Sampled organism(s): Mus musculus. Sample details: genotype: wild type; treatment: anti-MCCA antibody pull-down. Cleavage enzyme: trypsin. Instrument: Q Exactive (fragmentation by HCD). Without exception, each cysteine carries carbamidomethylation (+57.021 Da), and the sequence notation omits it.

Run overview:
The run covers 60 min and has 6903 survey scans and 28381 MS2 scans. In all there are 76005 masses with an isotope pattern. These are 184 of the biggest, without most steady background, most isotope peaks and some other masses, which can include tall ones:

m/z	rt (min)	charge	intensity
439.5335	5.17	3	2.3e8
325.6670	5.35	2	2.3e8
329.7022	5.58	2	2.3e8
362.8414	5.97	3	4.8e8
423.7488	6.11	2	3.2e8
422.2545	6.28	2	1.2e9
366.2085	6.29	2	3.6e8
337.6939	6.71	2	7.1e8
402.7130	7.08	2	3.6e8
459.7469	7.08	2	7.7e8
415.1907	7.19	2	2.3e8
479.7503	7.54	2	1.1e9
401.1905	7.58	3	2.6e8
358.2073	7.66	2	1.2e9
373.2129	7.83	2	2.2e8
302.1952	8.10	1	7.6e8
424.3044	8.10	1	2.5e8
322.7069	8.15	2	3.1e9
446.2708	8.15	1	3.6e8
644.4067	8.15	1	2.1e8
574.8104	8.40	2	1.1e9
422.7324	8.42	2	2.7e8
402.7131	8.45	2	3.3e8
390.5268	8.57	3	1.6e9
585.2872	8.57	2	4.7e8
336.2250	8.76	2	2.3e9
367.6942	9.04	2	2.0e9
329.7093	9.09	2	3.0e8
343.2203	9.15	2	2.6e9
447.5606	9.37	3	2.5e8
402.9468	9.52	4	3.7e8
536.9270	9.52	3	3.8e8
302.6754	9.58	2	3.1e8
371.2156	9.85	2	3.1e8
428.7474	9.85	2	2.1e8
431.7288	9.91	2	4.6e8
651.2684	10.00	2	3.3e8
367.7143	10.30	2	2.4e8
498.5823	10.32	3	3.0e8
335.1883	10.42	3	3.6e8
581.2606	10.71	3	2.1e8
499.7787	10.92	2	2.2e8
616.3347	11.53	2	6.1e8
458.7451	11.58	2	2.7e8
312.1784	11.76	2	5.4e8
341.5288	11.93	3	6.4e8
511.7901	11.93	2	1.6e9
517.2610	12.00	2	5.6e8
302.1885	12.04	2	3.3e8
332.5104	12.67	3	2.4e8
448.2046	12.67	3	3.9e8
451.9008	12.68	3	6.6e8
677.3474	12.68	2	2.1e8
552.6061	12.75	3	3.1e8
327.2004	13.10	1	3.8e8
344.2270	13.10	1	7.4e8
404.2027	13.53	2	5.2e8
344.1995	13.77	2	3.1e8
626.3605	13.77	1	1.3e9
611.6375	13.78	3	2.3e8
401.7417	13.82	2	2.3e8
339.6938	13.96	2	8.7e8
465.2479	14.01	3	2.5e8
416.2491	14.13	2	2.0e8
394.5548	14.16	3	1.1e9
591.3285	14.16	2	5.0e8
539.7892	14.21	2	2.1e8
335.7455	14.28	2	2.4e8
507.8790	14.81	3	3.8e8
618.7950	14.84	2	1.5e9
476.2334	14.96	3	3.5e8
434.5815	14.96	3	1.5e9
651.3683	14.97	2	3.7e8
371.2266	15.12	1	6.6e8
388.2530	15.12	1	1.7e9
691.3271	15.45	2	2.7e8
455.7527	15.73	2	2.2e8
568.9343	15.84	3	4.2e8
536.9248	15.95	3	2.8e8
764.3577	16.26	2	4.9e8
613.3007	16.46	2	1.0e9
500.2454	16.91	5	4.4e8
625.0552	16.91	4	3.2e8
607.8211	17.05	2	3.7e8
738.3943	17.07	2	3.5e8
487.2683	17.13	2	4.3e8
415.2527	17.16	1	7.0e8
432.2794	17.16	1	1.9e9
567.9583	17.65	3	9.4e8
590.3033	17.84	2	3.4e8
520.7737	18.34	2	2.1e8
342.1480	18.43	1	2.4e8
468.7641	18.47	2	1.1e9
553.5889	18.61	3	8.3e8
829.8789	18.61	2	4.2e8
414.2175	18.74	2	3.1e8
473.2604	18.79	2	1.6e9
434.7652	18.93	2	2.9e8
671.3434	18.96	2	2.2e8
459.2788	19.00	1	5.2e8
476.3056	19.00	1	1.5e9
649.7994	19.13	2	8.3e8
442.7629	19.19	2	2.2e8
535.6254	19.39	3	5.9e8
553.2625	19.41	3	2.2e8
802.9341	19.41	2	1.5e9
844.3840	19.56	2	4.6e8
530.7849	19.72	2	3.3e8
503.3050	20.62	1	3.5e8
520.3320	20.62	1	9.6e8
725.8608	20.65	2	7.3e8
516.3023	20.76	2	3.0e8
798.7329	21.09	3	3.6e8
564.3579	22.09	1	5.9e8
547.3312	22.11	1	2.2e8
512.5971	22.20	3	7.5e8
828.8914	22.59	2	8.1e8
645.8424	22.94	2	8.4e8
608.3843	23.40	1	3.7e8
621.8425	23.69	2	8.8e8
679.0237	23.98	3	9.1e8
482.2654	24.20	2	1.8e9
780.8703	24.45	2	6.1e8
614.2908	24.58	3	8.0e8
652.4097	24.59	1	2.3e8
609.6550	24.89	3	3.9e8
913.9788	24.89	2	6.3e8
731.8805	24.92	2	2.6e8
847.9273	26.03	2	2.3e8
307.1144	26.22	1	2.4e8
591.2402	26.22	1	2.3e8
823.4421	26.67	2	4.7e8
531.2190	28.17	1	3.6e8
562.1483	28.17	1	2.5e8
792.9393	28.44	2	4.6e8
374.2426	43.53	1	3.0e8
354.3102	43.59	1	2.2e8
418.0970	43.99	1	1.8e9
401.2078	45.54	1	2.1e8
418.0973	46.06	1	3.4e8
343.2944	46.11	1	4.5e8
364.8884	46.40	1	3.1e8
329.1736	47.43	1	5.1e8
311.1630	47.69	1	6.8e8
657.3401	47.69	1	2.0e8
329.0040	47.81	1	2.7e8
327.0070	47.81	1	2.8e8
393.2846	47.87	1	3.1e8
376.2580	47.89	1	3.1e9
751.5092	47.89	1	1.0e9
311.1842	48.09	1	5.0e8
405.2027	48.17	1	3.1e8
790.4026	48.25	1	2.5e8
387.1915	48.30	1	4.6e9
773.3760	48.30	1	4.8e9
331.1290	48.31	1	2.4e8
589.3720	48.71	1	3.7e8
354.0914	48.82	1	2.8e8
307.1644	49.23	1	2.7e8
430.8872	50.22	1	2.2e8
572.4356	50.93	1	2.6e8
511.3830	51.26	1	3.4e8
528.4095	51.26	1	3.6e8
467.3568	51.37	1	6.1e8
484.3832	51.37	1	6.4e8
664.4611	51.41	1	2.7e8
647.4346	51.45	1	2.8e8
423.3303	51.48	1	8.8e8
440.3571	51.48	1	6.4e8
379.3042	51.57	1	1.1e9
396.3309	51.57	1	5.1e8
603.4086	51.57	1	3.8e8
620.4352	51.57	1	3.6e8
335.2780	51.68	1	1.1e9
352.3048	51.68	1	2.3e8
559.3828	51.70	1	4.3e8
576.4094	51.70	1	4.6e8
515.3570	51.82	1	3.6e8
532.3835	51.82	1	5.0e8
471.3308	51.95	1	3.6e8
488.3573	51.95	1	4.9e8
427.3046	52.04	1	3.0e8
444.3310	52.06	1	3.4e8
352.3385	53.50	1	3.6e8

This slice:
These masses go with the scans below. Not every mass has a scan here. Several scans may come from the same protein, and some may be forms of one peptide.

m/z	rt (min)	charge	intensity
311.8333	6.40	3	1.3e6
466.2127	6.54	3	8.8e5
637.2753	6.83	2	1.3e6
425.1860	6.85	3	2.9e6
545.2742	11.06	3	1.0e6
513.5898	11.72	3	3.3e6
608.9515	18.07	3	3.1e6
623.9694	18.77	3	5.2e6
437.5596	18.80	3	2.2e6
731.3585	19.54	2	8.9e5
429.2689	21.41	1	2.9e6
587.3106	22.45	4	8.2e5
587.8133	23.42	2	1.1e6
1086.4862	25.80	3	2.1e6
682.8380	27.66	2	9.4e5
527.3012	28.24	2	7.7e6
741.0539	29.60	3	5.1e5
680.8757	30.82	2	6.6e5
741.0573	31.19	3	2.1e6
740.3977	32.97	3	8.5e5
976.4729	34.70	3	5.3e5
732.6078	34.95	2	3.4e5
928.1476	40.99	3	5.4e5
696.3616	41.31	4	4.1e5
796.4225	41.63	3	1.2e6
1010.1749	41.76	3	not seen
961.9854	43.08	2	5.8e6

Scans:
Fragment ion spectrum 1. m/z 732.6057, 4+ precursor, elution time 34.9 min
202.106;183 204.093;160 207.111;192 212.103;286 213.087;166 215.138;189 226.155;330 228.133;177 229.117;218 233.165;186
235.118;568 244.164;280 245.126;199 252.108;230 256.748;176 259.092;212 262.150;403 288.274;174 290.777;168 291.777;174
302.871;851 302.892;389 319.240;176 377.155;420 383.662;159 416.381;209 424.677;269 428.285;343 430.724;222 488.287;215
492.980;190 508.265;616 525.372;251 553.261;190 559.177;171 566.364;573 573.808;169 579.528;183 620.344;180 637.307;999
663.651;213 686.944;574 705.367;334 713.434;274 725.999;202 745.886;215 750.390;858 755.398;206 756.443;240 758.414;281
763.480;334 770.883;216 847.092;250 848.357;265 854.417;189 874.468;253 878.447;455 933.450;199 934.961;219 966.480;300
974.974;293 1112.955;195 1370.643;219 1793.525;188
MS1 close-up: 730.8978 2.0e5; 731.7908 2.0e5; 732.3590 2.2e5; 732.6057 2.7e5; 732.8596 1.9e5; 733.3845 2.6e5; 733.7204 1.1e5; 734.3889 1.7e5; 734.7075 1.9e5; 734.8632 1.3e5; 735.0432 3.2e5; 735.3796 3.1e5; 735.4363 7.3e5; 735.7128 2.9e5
Identified fragments: 235.118: b2+, 424.677: b8-H2O++, 430.724: y6-H2O++, 508.265: y3+, 637.307: y4+, 750.390: y5+, 848.357: b8-H2O+, 878.447: y6+, 1370.643: y10+
Putative peptide: HPN[Deamidated]GTQETILLNHTFN[Deamidated]ETQIEWFR
Estimated probability: 0.50
Could also be: HPN[Deamidated]GTQETILLN[Deamidated]HTFNETQIEWFR [0.10]; HPNGTQ[Deamidated]ETILLNHTFN[Deamidated]ETQIEWFR [0.10]; HPNGTQETILLNHTFN[Deamidated]ETQIEWFR picked at isotope +1 [0.05]

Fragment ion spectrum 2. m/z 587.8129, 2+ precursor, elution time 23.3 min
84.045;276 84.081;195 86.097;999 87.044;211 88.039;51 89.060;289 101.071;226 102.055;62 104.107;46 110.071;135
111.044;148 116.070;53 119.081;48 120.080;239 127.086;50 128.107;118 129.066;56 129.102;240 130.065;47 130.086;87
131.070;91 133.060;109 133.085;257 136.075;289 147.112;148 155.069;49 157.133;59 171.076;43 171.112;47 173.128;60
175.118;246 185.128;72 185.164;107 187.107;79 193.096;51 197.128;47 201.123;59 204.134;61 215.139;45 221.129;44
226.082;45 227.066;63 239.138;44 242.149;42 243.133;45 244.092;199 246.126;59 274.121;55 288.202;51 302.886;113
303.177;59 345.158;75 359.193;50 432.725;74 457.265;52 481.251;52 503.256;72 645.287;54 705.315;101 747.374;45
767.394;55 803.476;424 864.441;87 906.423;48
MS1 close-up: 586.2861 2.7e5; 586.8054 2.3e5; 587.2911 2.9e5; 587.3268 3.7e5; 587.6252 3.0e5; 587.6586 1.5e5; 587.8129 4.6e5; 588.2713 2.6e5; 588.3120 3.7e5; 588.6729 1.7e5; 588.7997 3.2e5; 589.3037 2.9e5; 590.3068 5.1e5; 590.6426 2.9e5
Identified fragments: 84.045: Q-NH3 immonium, 86.097: L/I immonium, 88.039: a1+, 101.071: Q immonium, 120.080: F immonium, 175.118: y1+, 226.082: b2-H2O+, 227.066: b2-NH3+, 244.092: b2+, 288.202: y2+, 457.265: y8-H2O++, 803.476: y7+
Putative peptide: DQQPGTFLLR
Estimated probability: 0.70

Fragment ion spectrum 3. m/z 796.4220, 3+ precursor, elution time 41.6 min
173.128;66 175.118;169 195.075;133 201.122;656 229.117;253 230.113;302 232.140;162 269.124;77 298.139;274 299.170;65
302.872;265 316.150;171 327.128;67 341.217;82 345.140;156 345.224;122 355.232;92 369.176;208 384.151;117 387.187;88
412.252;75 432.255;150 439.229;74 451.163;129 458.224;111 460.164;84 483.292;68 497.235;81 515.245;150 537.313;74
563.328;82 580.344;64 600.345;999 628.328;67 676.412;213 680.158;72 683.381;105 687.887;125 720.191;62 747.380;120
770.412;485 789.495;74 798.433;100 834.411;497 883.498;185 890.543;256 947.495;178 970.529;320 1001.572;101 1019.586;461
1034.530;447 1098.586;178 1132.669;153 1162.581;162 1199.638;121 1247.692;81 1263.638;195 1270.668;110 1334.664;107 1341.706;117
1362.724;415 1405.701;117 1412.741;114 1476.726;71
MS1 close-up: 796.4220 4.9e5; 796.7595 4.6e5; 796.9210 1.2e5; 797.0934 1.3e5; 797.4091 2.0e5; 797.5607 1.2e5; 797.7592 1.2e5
Identified fragments: 175.118: y1+, 201.122: a2+, 229.117: b2+, 230.113: int TQ, 232.140: y2+, 298.139: b3-H2O+, 299.170: int AGIG, 316.150: b3+, 341.217: int GIGL, 345.224: y3+, 355.232: int GLLA, 369.176: b4-H2O+, 387.187: b4+, 432.255: y4+, 458.224: b5+, 497.235: b6-H2O+, 515.245: b6+, 600.345: y6+, 628.328: b7+, 683.381: y7-CH4SO+, 747.380: y7+, 770.412: y8-CH4SO+, 798.433: b9+, 834.411: y8+, 883.498: y9-CH4SO+, 947.495: y9+, 970.529: y10-CH4SO+, 1034.530: y10+, 1098.586: y11-CH4SO+, 1162.581: y11+, 1199.638: y12-CH4SO+, 1263.638: y12+, 1270.668: y13-CH4SO+, 1334.664: y13+, 1341.706: y14-CH4SO+, 1405.701: y14+, 1412.741: y15-CH4SO+
Putative peptide: DLSAAGIGLLAAATQSLSM[Oxidation]PASLGR
Estimated probability: 0.99

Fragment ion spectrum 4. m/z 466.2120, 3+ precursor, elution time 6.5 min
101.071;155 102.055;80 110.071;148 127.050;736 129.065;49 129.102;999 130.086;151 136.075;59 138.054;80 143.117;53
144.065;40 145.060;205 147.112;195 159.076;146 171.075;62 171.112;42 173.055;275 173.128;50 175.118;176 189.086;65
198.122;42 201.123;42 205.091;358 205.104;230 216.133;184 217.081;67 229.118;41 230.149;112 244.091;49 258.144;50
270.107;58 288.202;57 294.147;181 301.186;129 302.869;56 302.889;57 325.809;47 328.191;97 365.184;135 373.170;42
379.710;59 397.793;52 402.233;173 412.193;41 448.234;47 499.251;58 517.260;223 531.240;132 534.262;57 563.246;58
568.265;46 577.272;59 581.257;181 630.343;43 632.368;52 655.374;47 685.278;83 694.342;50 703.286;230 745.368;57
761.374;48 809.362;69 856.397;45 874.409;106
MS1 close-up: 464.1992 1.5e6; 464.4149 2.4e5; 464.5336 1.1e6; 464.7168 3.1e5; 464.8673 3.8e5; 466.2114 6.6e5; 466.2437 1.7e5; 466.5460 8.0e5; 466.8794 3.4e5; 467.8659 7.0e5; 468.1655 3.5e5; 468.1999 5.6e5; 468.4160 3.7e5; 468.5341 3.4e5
Identified fragments: 102.055: E immonium, 129.102: y1-H2O+, 130.086: y1-NH3+, 145.060: a2+, 147.112: y1+, 173.055: b2+, 230.149: y2-CH4SO+, 244.091: b3+, 294.147: y2+, 301.186: y3-CH4SO+, 365.184: y3+, 373.170: int KED, 402.233: y4-CH4SO+, 517.260: y5-CH4SO+, 563.246: y5-H2O+, 568.265: y10-H2O++, 577.272: y10++, 581.257: y5+, 630.343: y6-CH4SO+, 685.278: b7-H2O+, 694.342: y6+, 703.286: b7+, 745.368: y7-CH4SO+, 809.362: y7+, 874.409: y8-CH4SO+
Putative peptide: GDASKEDIDTAM[Oxidation]K
Estimated probability: 0.99

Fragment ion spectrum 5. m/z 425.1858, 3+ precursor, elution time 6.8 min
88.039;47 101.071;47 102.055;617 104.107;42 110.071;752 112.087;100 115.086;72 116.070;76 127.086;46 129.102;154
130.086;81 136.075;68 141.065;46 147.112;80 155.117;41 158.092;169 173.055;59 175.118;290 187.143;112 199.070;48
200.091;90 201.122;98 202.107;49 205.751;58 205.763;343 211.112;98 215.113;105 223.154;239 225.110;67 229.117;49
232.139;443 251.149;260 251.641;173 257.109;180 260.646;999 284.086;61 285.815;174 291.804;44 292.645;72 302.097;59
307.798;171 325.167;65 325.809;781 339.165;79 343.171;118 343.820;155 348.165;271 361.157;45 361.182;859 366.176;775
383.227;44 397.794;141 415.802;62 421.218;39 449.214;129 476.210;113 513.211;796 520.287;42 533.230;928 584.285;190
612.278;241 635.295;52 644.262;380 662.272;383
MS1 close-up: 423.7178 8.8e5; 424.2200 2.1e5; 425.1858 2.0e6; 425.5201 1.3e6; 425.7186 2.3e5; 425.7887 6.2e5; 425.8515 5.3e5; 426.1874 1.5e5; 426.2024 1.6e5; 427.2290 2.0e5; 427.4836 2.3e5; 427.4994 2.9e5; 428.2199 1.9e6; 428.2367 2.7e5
Identified fragments: 88.039: D immonium, 102.055: E immonium, 110.071: H immonium, 112.087: R-NH3 immonium, 158.092: y1-NH3+, 173.055: int GD, 175.118: y1+, 201.122: int ID-CO, 215.113: y2-NH3+, 223.154: a2+, 229.117: int ID, 232.139: y2+, 251.149: b2+, 257.109: b4++, 284.086: int EGD-H2O, 302.097: int EGD, 343.171: y3-H2O+, 348.165: b3-H2O+, 361.182: y3+, 366.176: b3+, 449.214: b4-CH4SO+, 476.210: y4+, 513.211: b4+, 533.230: y5+, 584.285: a5+, 612.278: b5+, 644.262: y6-H2O+, 662.272: y6+
Putative peptide: HIDM[Oxidation]VEGDEGR
Estimated probability: 0.99

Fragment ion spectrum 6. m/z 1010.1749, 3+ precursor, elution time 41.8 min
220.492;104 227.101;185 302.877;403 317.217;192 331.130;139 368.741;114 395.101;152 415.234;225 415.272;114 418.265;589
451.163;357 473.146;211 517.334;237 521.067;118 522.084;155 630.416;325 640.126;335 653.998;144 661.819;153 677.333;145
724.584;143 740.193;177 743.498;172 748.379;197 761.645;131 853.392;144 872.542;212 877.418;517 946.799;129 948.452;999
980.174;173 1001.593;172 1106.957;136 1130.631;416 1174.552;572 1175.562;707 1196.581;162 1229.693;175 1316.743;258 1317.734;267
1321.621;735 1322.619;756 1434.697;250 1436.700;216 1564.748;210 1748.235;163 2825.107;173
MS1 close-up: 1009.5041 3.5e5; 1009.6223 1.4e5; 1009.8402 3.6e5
Identified fragments: 227.101: int PE, 317.217: y3+, 331.130: b3-NH3+, 418.265: y4+, 517.334: y5+, 630.416: y6+, 677.333: b6-H2O+, 743.498: y7+, 748.379: b7-H2O+, 872.542: y8+, 877.418: b8-H2O+, 948.452: b9-H2O+, 1001.593: y9+, 1130.631: y10+, 1174.552: b11-H2O+, 1175.562: b11-H2O+ M+1, 1229.693: y11+, 1316.743: y12+, 1321.621: b12-H2O+, 1322.619: b12-NH3+, 1434.697: b13-H2O+, 1564.748: b14-NH3+
Putative peptide: Q[Deamidated]FAPIHAEAPEFIEMSVEQ[Deamidated]EILVTGIK
Estimated probability: 0.75

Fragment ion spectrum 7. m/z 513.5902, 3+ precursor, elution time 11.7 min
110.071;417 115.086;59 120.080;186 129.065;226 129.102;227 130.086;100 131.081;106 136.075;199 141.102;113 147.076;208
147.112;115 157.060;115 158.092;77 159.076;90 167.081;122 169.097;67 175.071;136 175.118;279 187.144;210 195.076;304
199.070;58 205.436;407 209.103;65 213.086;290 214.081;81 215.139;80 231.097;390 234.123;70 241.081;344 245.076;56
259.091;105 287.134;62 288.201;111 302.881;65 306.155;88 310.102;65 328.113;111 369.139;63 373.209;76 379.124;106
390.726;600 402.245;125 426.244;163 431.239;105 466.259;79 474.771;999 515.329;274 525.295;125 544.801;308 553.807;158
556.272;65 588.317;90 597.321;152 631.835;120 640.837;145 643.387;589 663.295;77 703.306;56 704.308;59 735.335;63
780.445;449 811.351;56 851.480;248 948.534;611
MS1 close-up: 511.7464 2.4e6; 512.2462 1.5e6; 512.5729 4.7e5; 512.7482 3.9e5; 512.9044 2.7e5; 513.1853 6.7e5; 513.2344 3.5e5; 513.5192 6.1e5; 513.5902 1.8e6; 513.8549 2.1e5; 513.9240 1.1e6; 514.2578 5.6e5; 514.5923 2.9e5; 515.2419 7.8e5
Identified fragments: 110.071: H immonium, 131.081: int GT-CO, 141.102: int PA-CO, 147.076: int SS-CO, 157.060: int SS-H2O, 158.092: y1-NH3+, 159.076: int GT, 169.097: int PA, 175.071: int SS, 175.118: y1+, 209.103: int AH, 231.097: a2+, 241.081: b2-H2O+, 259.091: b2+, 288.201: y2+, 306.155: int PAH, 328.113: b3-H2O+, 390.726: y6++, 402.245: y3+, 426.244: y7++, 466.259: y8-NH3++, 474.771: y8++, 515.329: y4+, 525.295: y9++, 544.801: y10-H2O++, 553.807: y10++, 588.317: y11-H2O++, 597.321: y11++, 631.835: y12-H2O++, 640.837: y12++, 643.387: y5+, 780.445: y6+, 851.480: y7+, 948.534: y8+
Putative peptide: EESSGTPAHQLNLR
Estimated probability: 0.99

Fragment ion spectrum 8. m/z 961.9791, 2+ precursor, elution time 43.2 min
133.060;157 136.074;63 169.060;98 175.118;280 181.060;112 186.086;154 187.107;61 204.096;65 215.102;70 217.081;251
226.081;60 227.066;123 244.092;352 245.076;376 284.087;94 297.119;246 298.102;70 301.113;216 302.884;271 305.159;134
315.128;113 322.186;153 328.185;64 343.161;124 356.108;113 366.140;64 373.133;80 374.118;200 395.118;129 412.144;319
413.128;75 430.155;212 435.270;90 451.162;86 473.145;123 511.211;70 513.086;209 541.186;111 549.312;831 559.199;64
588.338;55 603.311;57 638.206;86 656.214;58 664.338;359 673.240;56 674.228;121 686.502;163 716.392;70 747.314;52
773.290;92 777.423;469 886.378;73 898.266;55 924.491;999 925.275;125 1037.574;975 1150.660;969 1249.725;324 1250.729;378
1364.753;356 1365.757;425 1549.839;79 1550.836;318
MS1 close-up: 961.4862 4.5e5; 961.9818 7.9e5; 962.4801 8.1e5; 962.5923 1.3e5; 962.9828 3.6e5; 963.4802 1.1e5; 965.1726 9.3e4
Identified fragments: 175.118: y1+, 187.107: int DV-CO, 215.102: int DV, 217.081: int Q[Deamidated]D-CO, 226.081: b2-H2O+, 227.066: b2-NH3+, 244.092: b2+, 245.076: int Q[Deamidated]D, 297.119: int QEG-H2O, 305.159: y2-NH3+, 315.128: int QEG, 322.186: y2+, 328.185: int DVL, 343.161: int IDN, 356.108: b3-NH3+, 373.133: b3+, 412.144: b4-H2O+, 413.128: b4-NH3+, 430.155: b4+, 435.270: y3+, 541.186: b5-H2O+, 549.312: y4+, 559.199: b5+, 656.214: b6-H2O+, 664.338: y5+, 674.228: b6+, 773.290: b7+, 777.423: y6+, 886.378: b8+, 924.491: y7+, 1037.574: y8+, 1150.660: y9+, 1249.725: y10+, 1250.729: y10+ M+1, 1364.753: y11+, 1365.757: y11+ M+1
Putative peptide: DQEGQ[Deamidated]DVLLFIDNIFR
Estimated probability: 0.99

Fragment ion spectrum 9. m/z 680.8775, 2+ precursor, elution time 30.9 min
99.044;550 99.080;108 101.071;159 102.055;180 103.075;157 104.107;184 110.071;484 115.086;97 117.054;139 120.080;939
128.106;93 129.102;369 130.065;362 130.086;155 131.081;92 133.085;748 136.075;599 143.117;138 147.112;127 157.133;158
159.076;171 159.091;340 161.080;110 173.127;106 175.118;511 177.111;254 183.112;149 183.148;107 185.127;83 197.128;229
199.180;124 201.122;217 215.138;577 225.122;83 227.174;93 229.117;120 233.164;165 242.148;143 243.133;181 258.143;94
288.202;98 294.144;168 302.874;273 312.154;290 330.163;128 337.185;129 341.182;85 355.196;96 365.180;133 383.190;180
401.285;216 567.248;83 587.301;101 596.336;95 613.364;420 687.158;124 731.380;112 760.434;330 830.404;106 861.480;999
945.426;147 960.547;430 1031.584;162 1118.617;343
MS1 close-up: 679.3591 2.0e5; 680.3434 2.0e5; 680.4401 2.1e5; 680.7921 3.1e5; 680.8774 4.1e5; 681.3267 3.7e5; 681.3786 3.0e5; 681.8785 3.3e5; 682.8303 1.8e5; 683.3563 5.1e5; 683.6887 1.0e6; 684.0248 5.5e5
Identified fragments: 102.055: a1+, 120.080: F immonium, 131.081: int SA-CO, 159.076: int SA, 173.127: int LS-CO, 175.118: y1+, 183.112: int LS-H2O, 199.180: int II-CO, 201.122: int LS, 215.138: a2+, 225.122: b2-H2O+, 227.174: int II, 229.117: int DI, 243.133: b2+, 258.143: int SAV, 288.202: y2+, 312.154: b3-H2O+, 330.163: b3+, 383.190: b4-H2O+, 401.285: y3+, 596.336: y5-NH3+, 613.364: y5+, 760.434: y6+, 861.480: y7+, 960.547: y8+, 1031.584: y9+, 1118.617: y10+
Putative peptide: ELSAVTFPDIIR
Estimated probability: 0.99

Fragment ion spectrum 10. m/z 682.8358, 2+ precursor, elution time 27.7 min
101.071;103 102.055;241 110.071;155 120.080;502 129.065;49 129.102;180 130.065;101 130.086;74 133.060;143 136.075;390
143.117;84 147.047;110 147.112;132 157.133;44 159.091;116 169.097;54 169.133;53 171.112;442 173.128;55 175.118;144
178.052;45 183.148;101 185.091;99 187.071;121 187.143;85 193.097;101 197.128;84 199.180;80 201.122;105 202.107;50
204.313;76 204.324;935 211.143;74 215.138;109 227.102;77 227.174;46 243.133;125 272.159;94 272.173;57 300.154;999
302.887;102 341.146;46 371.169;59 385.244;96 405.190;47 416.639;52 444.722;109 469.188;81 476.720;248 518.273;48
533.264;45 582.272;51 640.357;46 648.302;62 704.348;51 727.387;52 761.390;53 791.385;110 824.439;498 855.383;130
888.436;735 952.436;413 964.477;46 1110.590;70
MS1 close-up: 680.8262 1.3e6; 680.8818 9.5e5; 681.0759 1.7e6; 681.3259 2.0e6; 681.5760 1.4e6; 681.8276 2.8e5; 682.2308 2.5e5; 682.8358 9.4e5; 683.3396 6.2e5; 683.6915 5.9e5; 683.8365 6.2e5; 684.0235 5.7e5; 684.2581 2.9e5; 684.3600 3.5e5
Identified fragments: 102.055: E immonium, 143.117: a2+, 159.091: W immonium, 171.112: b2+, 175.118: y1+, 272.159: a3+, 300.154: b3+, 371.169: int PSW, 469.188: y3+, 476.720: y7++, 533.264: y8++, 582.272: y4+, 855.383: y6+, 952.436: y7+
Putative peptide: LGELPSWIM[Dioxidation]MR
Estimated probability: 0.45
Could also be: LGELPSWIMM[Dioxidation]R [0.45]
Too few site-determining ions to place the modification firmly.

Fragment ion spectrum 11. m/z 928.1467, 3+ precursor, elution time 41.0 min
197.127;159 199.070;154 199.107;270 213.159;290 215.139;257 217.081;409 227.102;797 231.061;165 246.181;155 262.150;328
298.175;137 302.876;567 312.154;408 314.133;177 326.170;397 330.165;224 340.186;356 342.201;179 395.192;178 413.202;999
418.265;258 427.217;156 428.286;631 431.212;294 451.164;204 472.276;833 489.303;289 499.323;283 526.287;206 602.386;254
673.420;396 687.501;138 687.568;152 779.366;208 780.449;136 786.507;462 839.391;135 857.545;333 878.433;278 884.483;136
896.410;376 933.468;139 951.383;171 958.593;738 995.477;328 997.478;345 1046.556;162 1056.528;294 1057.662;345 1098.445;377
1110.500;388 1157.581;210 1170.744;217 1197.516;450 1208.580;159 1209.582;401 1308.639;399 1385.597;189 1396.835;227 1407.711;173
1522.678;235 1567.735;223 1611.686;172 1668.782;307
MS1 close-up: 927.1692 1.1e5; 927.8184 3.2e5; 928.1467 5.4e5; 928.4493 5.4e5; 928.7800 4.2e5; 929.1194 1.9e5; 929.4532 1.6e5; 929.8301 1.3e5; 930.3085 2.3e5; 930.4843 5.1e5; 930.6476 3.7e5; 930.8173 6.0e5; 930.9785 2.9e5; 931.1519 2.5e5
Identified fragments: 231.061: b2+, 314.133: int SPE, 340.186: int PEI, 342.201: int EIV, 418.265: y4+, 427.217: int SPEI, 472.276: y5-NH3+, 489.303: y5+, 602.386: y6+, 673.420: y7+, 786.507: y8+, 857.545: y9+, 951.383: b9+, 958.593: y10+, 1057.662: y11+, 1098.445: b10+, 1170.744: y12+, 1197.516: b11+, 1385.597: b13+, 1396.835: y14+, 1611.686: b15+
Putative peptide: N[Deamidated]DANPETHAFVTSPEIVTALAIAGTLK picked at isotope +1
Estimated probability: 0.85
Could also be: NDAN[Deamidated]PETHAFVTSPEIVTALAIAGTLK picked at isotope +1 [0.05]

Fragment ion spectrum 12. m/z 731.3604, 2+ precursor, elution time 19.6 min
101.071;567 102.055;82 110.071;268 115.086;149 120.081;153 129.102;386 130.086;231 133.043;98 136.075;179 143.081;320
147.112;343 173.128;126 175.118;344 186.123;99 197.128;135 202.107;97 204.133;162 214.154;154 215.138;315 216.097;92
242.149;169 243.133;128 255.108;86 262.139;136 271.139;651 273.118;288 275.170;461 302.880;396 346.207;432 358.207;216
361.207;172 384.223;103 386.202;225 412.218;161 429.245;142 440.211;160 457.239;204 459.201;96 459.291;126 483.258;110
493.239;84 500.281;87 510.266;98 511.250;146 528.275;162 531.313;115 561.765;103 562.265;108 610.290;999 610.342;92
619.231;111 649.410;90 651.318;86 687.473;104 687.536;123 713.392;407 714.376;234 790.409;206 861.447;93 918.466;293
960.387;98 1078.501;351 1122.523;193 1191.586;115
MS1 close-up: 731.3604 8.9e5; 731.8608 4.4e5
Identified fragments: 101.071: Q immonium, 115.086: a2+, 129.102: y1-H2O+, 130.086: y1-NH3+, 133.043: C(cam) immonium, 143.081: b2+, 147.112: y1+, 242.149: int AAV, 262.139: y2+, 271.139: b3+, 361.207: y3+, 384.223: b4+, 459.201: int QLCG, 531.313: y5+, 651.318: y13-H2O++, 790.409: y8+, 861.447: y9+, 918.466: y10+, 1078.501: y11+, 1191.586: y12+
Putative peptide: AAQLCGAGMAAVVDK
Estimated probability: 0.99

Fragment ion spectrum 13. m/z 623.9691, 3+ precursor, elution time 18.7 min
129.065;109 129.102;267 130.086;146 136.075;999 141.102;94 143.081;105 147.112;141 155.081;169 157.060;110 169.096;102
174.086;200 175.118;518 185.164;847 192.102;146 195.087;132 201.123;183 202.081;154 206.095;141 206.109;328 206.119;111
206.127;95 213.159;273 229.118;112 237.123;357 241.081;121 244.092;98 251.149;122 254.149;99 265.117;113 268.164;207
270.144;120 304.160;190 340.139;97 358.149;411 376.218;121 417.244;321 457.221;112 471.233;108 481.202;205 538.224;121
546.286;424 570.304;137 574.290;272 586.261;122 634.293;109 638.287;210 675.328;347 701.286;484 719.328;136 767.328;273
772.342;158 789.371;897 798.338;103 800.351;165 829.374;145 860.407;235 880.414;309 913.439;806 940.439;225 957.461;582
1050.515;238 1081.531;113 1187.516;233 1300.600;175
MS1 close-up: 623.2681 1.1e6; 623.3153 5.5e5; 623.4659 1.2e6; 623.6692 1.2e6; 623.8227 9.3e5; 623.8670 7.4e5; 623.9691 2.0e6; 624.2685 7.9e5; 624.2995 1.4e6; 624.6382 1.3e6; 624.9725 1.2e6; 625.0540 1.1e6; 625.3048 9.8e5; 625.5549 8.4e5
Identified fragments: 136.075: Y immonium, 141.102: int PA-CO, 169.096: int PA, 175.118: y1+, 185.164: a2+, 195.087: int GH, 201.123: int LD-CO, 213.159: b2+, 229.118: int LD, 244.092: int NQ[Deamidated], 251.149: int HL, 304.160: y2+, 358.149: int YGH, 376.218: b3+, 417.244: y3+, 457.221: b8++, 471.233: int YGHL, 481.202: int HLDD, 546.286: y4+, 570.304: b5+, 675.328: y5+, 719.328: y12++, 772.342: y6-NH3+, 789.371: y6+, 829.374: y14++, 860.407: y7+, 913.439: b8+, 940.439: y8-NH3+, 957.461: y8+, 1081.531: b10+, 1187.516: y10+, 1300.600: y11+
Putative peptide: IVYGHLDDPANQ[Deamidated]EIER
Estimated probability: 0.99

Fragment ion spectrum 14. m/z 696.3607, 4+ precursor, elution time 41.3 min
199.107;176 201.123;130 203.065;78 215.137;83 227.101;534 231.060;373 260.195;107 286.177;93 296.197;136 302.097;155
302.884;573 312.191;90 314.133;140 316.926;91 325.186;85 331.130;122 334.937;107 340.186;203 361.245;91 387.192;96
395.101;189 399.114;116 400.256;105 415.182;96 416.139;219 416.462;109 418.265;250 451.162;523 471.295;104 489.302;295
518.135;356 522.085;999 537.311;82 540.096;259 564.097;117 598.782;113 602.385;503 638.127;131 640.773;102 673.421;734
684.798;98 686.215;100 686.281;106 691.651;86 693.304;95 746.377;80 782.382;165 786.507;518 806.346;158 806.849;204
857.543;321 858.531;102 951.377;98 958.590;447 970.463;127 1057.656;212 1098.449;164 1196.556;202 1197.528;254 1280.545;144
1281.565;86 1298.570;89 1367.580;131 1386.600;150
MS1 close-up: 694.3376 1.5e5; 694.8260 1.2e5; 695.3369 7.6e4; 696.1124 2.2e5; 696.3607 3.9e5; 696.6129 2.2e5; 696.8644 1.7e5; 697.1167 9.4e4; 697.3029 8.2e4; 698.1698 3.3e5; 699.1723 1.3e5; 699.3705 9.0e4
Identified fragments: 199.107: int PE-CO, 201.123: y4-NH3++, 203.065: a2+, 215.137: int TL, 227.101: int PE, 231.060: b2+, 260.195: y2+, 286.177: int TAL, 302.097: b3+, 314.133: int SPE, 340.186: int PEI, 361.245: y3+, 399.114: b4-NH3+, 400.256: y4-H2O+, 415.182: int TSPE, 416.139: b4+, 418.265: y4+, 471.295: y5-H2O+, 489.302: y5+, 602.385: y6+, 640.773: b12-H2O++, 673.421: y7+, 693.304: b13++, 786.507: y8+, 806.346: b15++, 806.849: b15++ M+1, 857.543: y9+, 951.377: b9+, 958.590: y10+, 1057.656: y11+, 1098.449: b10+, 1197.528: b11+, 1280.545: b12-H2O+, 1298.570: b12+, 1367.580: b13-H2O+
Putative peptide: N[Deamidated]DANPETHAFVTSPEIVTALAIAGTLK picked at isotope +1
Estimated probability: 0.90

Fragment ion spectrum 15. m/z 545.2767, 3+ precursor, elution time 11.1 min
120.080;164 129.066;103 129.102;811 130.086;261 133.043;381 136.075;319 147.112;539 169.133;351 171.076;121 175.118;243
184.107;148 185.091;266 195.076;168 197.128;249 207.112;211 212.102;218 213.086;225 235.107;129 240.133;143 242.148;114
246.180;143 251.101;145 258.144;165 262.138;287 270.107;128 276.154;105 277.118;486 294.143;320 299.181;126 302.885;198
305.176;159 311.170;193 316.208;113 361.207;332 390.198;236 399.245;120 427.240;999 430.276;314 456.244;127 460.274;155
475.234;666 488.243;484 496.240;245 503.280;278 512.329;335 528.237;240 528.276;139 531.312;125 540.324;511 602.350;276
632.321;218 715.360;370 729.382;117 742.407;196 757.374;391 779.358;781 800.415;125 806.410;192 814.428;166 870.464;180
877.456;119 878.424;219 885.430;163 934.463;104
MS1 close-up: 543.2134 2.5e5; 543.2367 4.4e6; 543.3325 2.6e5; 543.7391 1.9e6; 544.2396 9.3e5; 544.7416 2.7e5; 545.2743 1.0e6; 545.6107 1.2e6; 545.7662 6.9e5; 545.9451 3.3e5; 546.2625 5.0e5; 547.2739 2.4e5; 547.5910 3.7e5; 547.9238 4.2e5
Relative to scan 12, the neutral mass is about 172.10 Da heavier. The peaks in common include that scan's y1+, y2+, y3+ and y5+.
Identified fragments: 129.102: y1-H2O+, 130.086: y1-NH3+, 133.043: C(cam) immonium, 147.112: y1+, 242.148: int AAV, 262.138: y2+, 299.181: b3+, 361.207: y3+, 399.245: a4+, 427.240: b4+, 460.274: y4+, 512.329: a5+, 531.312: y5+, 540.324: b5+, 602.350: y6+, 729.382: a7+, 742.407: y8-CH4SO+, 757.374: b7+, 806.410: y8+, 870.464: y10-CH4SO+, 885.430: b9+, 934.463: y10+
Putative peptide: RAAQLCGAGM[Oxidation]AAVVDK
Estimated probability: 0.99

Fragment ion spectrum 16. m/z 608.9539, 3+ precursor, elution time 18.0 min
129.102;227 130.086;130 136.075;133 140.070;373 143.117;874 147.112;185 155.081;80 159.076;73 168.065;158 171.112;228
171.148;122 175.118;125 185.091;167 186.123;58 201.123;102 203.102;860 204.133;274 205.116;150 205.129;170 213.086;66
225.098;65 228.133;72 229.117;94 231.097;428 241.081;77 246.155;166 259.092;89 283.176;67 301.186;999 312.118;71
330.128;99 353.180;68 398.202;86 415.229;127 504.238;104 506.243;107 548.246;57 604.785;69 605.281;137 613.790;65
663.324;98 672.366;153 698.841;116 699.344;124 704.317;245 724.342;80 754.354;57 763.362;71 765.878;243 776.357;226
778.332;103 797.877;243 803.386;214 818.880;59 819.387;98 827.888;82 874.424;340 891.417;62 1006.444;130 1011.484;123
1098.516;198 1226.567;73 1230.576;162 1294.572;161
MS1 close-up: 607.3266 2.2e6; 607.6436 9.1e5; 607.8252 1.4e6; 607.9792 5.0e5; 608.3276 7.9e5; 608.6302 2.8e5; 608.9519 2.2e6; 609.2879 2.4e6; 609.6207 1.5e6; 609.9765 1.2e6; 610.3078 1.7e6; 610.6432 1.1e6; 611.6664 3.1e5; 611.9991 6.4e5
Identified fragments: 129.102: y1-H2O+, 130.086: y1-NH3+, 147.112: y1+, 186.123: y2-H2O+, 203.102: a2+, 204.133: y2+, 213.086: b2-H2O+, 231.097: b2+, 283.176: y3-H2O+, 301.186: y3+, 398.202: y4-NH3+, 415.229: y4+, 548.246: int EFDR, 672.366: y7+, 724.342: y13++, 765.878: y14-CH4SO++, 778.332: b6+, 797.877: y14++, 891.417: b7+, 1006.444: b8+
Putative peptide: TEFDREIDM[Oxidation]GSLNPGK
Estimated probability: 0.99
Another precursor seems to contribute: GIEQAVQSHAVAEEEAR, 3+, precursor 608.63. Ions: 171.112: b2+, 175.118: y1+, 246.155: y2+, 504.238: y4+, 704.317: y6+, 803.386: y7+, 874.424: y8+, 1011.484: y9+, 1098.516: y10+, 1226.567: y11+

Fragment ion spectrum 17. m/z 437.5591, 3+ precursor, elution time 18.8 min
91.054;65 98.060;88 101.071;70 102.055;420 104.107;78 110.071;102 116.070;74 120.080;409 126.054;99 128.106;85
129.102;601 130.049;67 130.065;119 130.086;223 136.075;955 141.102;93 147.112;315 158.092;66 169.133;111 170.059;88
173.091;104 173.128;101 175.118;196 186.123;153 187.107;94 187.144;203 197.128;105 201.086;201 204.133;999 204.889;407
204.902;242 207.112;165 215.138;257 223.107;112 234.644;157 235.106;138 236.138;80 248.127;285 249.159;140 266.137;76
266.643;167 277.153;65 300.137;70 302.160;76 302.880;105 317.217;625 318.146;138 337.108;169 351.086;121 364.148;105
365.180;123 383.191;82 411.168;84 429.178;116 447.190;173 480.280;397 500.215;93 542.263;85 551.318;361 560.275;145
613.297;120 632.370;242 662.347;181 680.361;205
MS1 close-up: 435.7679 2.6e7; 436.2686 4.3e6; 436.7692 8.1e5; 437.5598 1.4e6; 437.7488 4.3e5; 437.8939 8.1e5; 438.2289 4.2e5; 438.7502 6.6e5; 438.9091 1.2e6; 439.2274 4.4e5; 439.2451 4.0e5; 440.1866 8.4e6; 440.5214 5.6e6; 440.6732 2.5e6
Identified fragments: 102.055: E immonium, 129.102: y1-H2O+, 130.086: y1-NH3+, 136.075: Y immonium, 147.112: y1+, 173.091: int AE-CO, 186.123: y2-H2O+, 187.107: y2-NH3+, 201.086: int AE, 204.133: y2+, 207.112: int AY-CO, 235.106: int AY, 249.159: int YL-CO, 277.153: int YL, 300.137: b2-H2O+, 317.217: y3+, 318.146: b2+, 364.148: int EAY, 383.191: b3-CH4SO+, 429.178: b3-H2O+, 447.190: b3+, 480.280: y4+, 542.263: b4-H2O+, 551.318: y5+, 560.275: b4+, 613.297: b5-H2O+, 662.347: y6-H2O+, 680.361: y6+
Putative peptide: M[Oxidation]K[Acetyl]EIAEAYLGK
Estimated probability: 0.85
Could also be: [Acetyl]-M[Oxidation]KEIAEAYLGK [0.15]
Too few site-determining ions to place the modification firmly.

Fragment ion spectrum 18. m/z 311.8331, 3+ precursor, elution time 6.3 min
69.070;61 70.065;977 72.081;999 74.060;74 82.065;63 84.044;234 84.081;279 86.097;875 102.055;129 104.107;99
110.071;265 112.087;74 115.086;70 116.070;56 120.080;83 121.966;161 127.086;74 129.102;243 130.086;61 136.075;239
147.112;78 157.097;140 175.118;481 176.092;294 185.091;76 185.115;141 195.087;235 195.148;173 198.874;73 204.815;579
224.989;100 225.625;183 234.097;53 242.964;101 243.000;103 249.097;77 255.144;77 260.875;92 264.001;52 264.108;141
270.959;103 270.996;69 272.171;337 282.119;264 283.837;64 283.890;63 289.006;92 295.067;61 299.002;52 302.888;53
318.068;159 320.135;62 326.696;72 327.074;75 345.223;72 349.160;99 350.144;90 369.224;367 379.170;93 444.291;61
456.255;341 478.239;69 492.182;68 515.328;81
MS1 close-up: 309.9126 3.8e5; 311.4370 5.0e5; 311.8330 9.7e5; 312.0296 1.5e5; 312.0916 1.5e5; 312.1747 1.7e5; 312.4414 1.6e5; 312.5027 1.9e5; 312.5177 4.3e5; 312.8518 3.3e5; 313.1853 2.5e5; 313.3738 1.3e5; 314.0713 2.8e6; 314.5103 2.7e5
Identified fragments: 70.065: P immonium, 72.081: V immonium, 110.071: H immonium, 112.087: R-NH3 immonium, 157.097: int SP-CO, 175.118: y1+, 185.091: int SP, 185.115: y3++, 195.087: b2+, 255.144: y2-NH3+, 264.108: b3-H2O+, 272.171: y2+, 282.119: b3+, 369.224: y3+, 379.170: b4+, 456.255: y4+, 478.239: b5+
Putative peptide: GHSPVSPPR
Estimated probability: 0.99

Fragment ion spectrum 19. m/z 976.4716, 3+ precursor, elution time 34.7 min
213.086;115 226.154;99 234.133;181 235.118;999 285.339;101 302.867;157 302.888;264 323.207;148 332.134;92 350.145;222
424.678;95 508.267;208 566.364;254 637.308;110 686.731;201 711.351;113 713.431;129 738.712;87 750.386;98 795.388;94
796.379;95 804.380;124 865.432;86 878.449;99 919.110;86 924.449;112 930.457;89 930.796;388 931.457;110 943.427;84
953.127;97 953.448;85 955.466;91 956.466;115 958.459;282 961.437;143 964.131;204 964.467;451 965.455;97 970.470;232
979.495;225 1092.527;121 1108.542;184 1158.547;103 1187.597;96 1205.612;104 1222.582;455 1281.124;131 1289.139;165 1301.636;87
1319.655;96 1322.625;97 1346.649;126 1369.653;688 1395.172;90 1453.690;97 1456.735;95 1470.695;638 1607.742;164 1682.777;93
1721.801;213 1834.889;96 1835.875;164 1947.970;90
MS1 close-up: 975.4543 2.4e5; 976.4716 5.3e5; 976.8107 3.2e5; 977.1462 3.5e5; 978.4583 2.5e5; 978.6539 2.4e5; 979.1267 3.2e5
Identified fragments: 213.086: int PN[Deamidated], 235.118: b2+, 332.134: b3-H2O+, 350.145: b3+, 424.678: b8-H2O++, 508.267: y3+, 637.308: y4+, 750.386: y5+, 804.380: y12++, 878.449: y6+, 930.457: y23+++, 930.796: y23+++ M+1, 961.437: b9-H2O+, 965.455: b17-H2O++, 970.470: precursor-NH3+++, 979.495: y7+, 1092.527: b10+, 1108.542: y8+, 1187.597: b11-H2O+, 1205.612: b11+, 1222.582: y9+, 1289.139: y21++, 1301.636: b12-H2O+, 1319.655: b12+, 1346.649: y22++, 1369.653: y10+, 1395.172: y23++, 1470.695: y11+, 1607.742: y12+, 1721.801: y13+, 1834.889: y14+, 1947.970: y15+
Putative peptide: HPN[Deamidated]GTQETILLNHTFNETQIEWFR picked at isotope +1
Estimated probability: 0.90

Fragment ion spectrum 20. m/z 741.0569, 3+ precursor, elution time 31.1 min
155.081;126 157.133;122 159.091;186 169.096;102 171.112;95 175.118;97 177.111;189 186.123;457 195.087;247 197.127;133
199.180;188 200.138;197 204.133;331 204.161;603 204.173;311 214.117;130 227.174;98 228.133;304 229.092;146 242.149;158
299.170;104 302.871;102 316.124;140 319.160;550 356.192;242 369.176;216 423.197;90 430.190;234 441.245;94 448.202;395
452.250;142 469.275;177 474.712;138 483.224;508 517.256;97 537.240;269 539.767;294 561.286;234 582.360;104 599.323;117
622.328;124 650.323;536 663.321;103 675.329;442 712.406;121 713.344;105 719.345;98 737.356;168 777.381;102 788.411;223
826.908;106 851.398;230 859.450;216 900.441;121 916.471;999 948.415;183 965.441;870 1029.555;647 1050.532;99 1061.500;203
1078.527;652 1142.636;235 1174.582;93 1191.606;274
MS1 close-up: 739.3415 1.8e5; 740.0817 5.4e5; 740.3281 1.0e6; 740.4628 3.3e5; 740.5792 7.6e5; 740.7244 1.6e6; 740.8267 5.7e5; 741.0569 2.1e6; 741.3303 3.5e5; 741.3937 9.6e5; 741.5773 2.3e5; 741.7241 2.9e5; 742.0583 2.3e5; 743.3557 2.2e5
Identified fragments: 171.112: int IG, 186.123: y2-H2O+, 195.087: b2+, 199.180: int LL-CO, 200.138: int NI-CO, 204.133: y2+, 227.174: int LL, 228.133: int NI, 229.092: int NN, 242.149: int IGA, 299.170: int AIN, 316.124: int SNN, 319.160: y3+, 356.192: int GAIN, 423.197: b4+, 430.190: y4-H2O+, 448.202: y4+, 474.712: b9-NH3++, 483.224: b9++, 537.240: b5+, 539.767: b10++, 561.286: y5+, 622.328: a6+, 650.323: b6+, 675.329: y6+, 719.345: b7-H2O+, 737.356: b7+, 788.411: y7+, 851.398: b8+, 859.450: y8+, 916.471: y9+, 948.415: b9-NH3+, 965.441: b9+, 1029.555: y10+, 1050.532: a10+, 1061.500: b10-NH3+, 1078.527: b10+, 1142.636: y11+, 1174.582: b11-NH3+, 1191.606: b11+
Putative peptide: GHLDNISNNLLIGAINIEN[Deamidated]GK picked at isotope +1
Estimated probability: 0.90

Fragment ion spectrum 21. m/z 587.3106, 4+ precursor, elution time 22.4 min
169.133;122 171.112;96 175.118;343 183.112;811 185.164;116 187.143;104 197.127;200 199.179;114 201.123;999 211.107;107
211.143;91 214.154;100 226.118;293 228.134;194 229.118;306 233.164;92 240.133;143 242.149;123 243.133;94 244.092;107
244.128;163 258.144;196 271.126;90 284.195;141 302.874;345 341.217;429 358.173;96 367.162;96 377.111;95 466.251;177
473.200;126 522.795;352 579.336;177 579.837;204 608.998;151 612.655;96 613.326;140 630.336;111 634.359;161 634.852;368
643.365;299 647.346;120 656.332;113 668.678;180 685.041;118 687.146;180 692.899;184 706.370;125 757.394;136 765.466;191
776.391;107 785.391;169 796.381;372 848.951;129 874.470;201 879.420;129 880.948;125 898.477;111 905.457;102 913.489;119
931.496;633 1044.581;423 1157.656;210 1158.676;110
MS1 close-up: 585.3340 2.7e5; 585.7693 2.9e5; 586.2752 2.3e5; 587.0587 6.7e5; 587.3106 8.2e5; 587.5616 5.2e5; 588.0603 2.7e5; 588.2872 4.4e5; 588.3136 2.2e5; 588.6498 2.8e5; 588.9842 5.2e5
Identified fragments: 171.112: int LG, 201.123: a2+, 211.107: b2-H2O+, 214.154: int QL-CO, 228.134: int VQ, 229.118: b2+, 242.149: int QL, 244.128: int DK, 258.144: y2-H2O+, 284.195: int LLG, 341.217: int VQL, 358.173: int DKN, 377.111: int NDM[Oxidation], 466.251: y8++, 473.200: int DKND, 522.795: y9++, 579.336: y10++, 579.837: y10++ M+1, 630.336: y16+++, 634.359: y11-H2O++, 634.852: y11-NH3++, 643.365: y11++, 668.678: y17+++, 692.899: y12++, 706.370: y18+++, 776.391: b14-NH3++, 796.381: b7-H2O+, 848.951: y15-CH4SO++, 874.470: y7+, 880.948: y15++, 913.489: y8-H2O+, 931.496: y8+, 1044.581: y9+, 1157.656: y10+
Putative peptide: EVLDKNDM[Oxidation]VQLLGPRPFTEK picked at isotope +1
Estimated probability: 0.99

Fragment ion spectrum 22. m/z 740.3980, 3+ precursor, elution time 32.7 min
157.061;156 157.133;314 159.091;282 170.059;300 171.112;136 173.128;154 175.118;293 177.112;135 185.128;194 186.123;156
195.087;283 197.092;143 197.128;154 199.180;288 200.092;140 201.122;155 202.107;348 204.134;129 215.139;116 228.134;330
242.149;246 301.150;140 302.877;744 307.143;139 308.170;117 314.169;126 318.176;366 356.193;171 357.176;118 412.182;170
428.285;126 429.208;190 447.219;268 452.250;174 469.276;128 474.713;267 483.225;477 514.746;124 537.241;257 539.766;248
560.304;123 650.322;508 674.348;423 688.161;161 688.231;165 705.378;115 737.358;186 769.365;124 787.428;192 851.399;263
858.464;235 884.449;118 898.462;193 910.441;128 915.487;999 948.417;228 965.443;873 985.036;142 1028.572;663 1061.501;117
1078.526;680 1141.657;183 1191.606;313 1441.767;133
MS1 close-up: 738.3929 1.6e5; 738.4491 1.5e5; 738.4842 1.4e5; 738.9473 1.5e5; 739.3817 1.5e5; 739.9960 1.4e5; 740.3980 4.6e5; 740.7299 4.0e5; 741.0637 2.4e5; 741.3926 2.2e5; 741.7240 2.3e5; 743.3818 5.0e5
Identified fragments: 157.133: int AI-CO, 171.112: int IG, 173.128: int IS-CO, 185.128: int AI, 186.123: y2-H2O+, 195.087: b2+, 201.122: int IS, 204.134: y2+, 228.134: int NI, 242.149: int IGA, 301.150: y3-NH3+, 308.170: b3+, 318.176: y3+, 356.193: int GAIN, 357.176: int NIE, 429.208: y4-H2O+, 447.219: y4+, 474.713: b9-NH3++, 483.225: b9++, 537.241: b5+, 539.766: b10++, 560.304: y5+, 650.322: b6+, 674.348: y6+, 737.358: b7+, 787.428: y7+, 851.399: b8+, 858.464: y8+, 898.462: y9-NH3+, 915.487: y9+, 948.417: b9-NH3+, 965.443: b9+, 1028.572: y10+, 1061.501: b10-NH3+, 1078.526: b10+, 1141.657: y11+, 1191.606: b11+
Putative peptide: GHLDNISNNLLIGAINIENGK
Estimated probability: 0.99

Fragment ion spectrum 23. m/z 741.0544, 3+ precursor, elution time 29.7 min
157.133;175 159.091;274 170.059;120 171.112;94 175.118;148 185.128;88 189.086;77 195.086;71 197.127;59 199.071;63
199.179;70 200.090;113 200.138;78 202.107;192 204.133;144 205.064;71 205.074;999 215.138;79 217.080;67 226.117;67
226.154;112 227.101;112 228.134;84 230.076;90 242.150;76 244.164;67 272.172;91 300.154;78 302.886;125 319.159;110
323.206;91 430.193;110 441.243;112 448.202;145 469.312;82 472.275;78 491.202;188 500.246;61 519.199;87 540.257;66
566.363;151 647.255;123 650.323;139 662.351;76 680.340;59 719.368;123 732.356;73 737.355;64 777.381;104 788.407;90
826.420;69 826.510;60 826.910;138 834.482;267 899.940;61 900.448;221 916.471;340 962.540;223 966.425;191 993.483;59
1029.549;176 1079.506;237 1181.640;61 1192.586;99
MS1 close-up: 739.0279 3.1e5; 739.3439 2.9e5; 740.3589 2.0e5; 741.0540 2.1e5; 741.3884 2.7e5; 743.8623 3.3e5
Relative to scan 22, this peptide measures about 1.97 Da heavier. The peaks in common include that scan's b2+, b6+, b7+ and y2+.
Identified fragments: 195.086: b2+, 204.133: y2+, 242.150: int IGA, 319.159: y3+, 430.193: y4-H2O+, 448.202: y4+, 540.257: b10++, 650.323: b6+, 737.355: b7+, 788.407: y7+, 916.471: y9+, 966.425: b9+, 1029.549: y10+, 1079.506: b10+, 1192.586: b11+
Putative peptide: GHLDNISNN[Deamidated]LLIGAINIEN[Deamidated]GK
Estimated probability: 0.60
Could also be: GHLDNISN[Deamidated]NLLIGAINIEN[Deamidated]GK [0.35]
Too few site-determining ions to place the modification firmly.

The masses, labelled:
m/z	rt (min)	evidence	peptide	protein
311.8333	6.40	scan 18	GHSPVSPPR	Perm1
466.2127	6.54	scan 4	GDASKEDIDTAM[Oxidation]K	Hadh
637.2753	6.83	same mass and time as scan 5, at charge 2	HIDM[Oxidation]VEGDEGR	Hk2
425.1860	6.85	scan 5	HIDM[Oxidation]VEGDEGR	Hk2
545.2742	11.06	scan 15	RAAQLCGAGM[Oxidation]AAVVDK	Hk2
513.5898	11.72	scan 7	EESSGTPAHQLNLR	Fermt2
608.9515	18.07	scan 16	TEFDREIDM[Oxidation]GSLNPGK	Hk2
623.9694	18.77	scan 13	IVYGHLDDPANQ[Deamidated]EIER	Aco2
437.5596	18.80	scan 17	M[Oxidation]K[Acetyl]EIAEAYLGK (site uncertain)	Hspa8
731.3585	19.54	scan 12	AAQLCGAGMAAVVDK	Hk2
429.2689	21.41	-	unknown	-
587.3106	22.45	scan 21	EVLDKNDM[Oxidation]VQLLGPRPFTEK picked at isotope +1	Afg3l2
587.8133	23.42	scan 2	DQQPGTFLLR (uncertain)	Stat1, if the peptide is right
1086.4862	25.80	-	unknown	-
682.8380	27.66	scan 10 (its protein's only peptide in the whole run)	LGELPSWIM[Dioxidation]MR (site uncertain)	Atp5mf (rests on one peptide)
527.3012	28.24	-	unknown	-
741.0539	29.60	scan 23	GHLDNISNN[Deamidated]LLIGAINIEN[Deamidated]GK (site uncertain)	Aco2
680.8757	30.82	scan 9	ELSAVTFPDIIR	Stat1
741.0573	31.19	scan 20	GHLDNISNNLLIGAINIEN[Deamidated]GK picked at isotope +1	Aco2
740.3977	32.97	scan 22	GHLDNISNNLLIGAINIENGK	Aco2
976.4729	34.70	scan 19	HPN[Deamidated]GTQETILLNHTFNETQIEWFR picked at isotope +1	Aco2
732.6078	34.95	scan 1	HPN[Deamidated]GTQETILLNHTFN[Deamidated]ETQIEWFR (only a guess)	Aco2, if the peptide is right
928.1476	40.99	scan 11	N[Deamidated]DANPETHAFVTSPEIVTALAIAGTLK picked at isotope +1	Aco2
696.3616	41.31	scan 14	N[Deamidated]DANPETHAFVTSPEIVTALAIAGTLK picked at isotope +1	Aco2
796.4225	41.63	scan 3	DLSAAGIGLLAAATQSLSM[Oxidation]PASLGR	Matr3
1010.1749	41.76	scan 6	Q[Deamidated]FAPIHAEAPEFIEMSVEQ[Deamidated]EILVTGIK (uncertain)	Atp5f1b, if the peptide is right
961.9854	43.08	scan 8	DQEGQ[Deamidated]DVLLFIDNIFR	Atp5f1b

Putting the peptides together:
- Scans 5, 12, 15 and 16: 4 peptides of Hexokinase-2 (Hk2, O08528). These scans cover residues 244-254, 275-290 and 829-844 of its 917 residues.
- Scans 11, 13, 14, 19, 20, 22 and 23: 4 peptides of Aconitate hydratase, mitochondrial (Aco2, Q99KI0). These scans cover residues 69-84, 480-506, 608-628 and 744-767 of its 780 residues. Scan 1 may belong here too.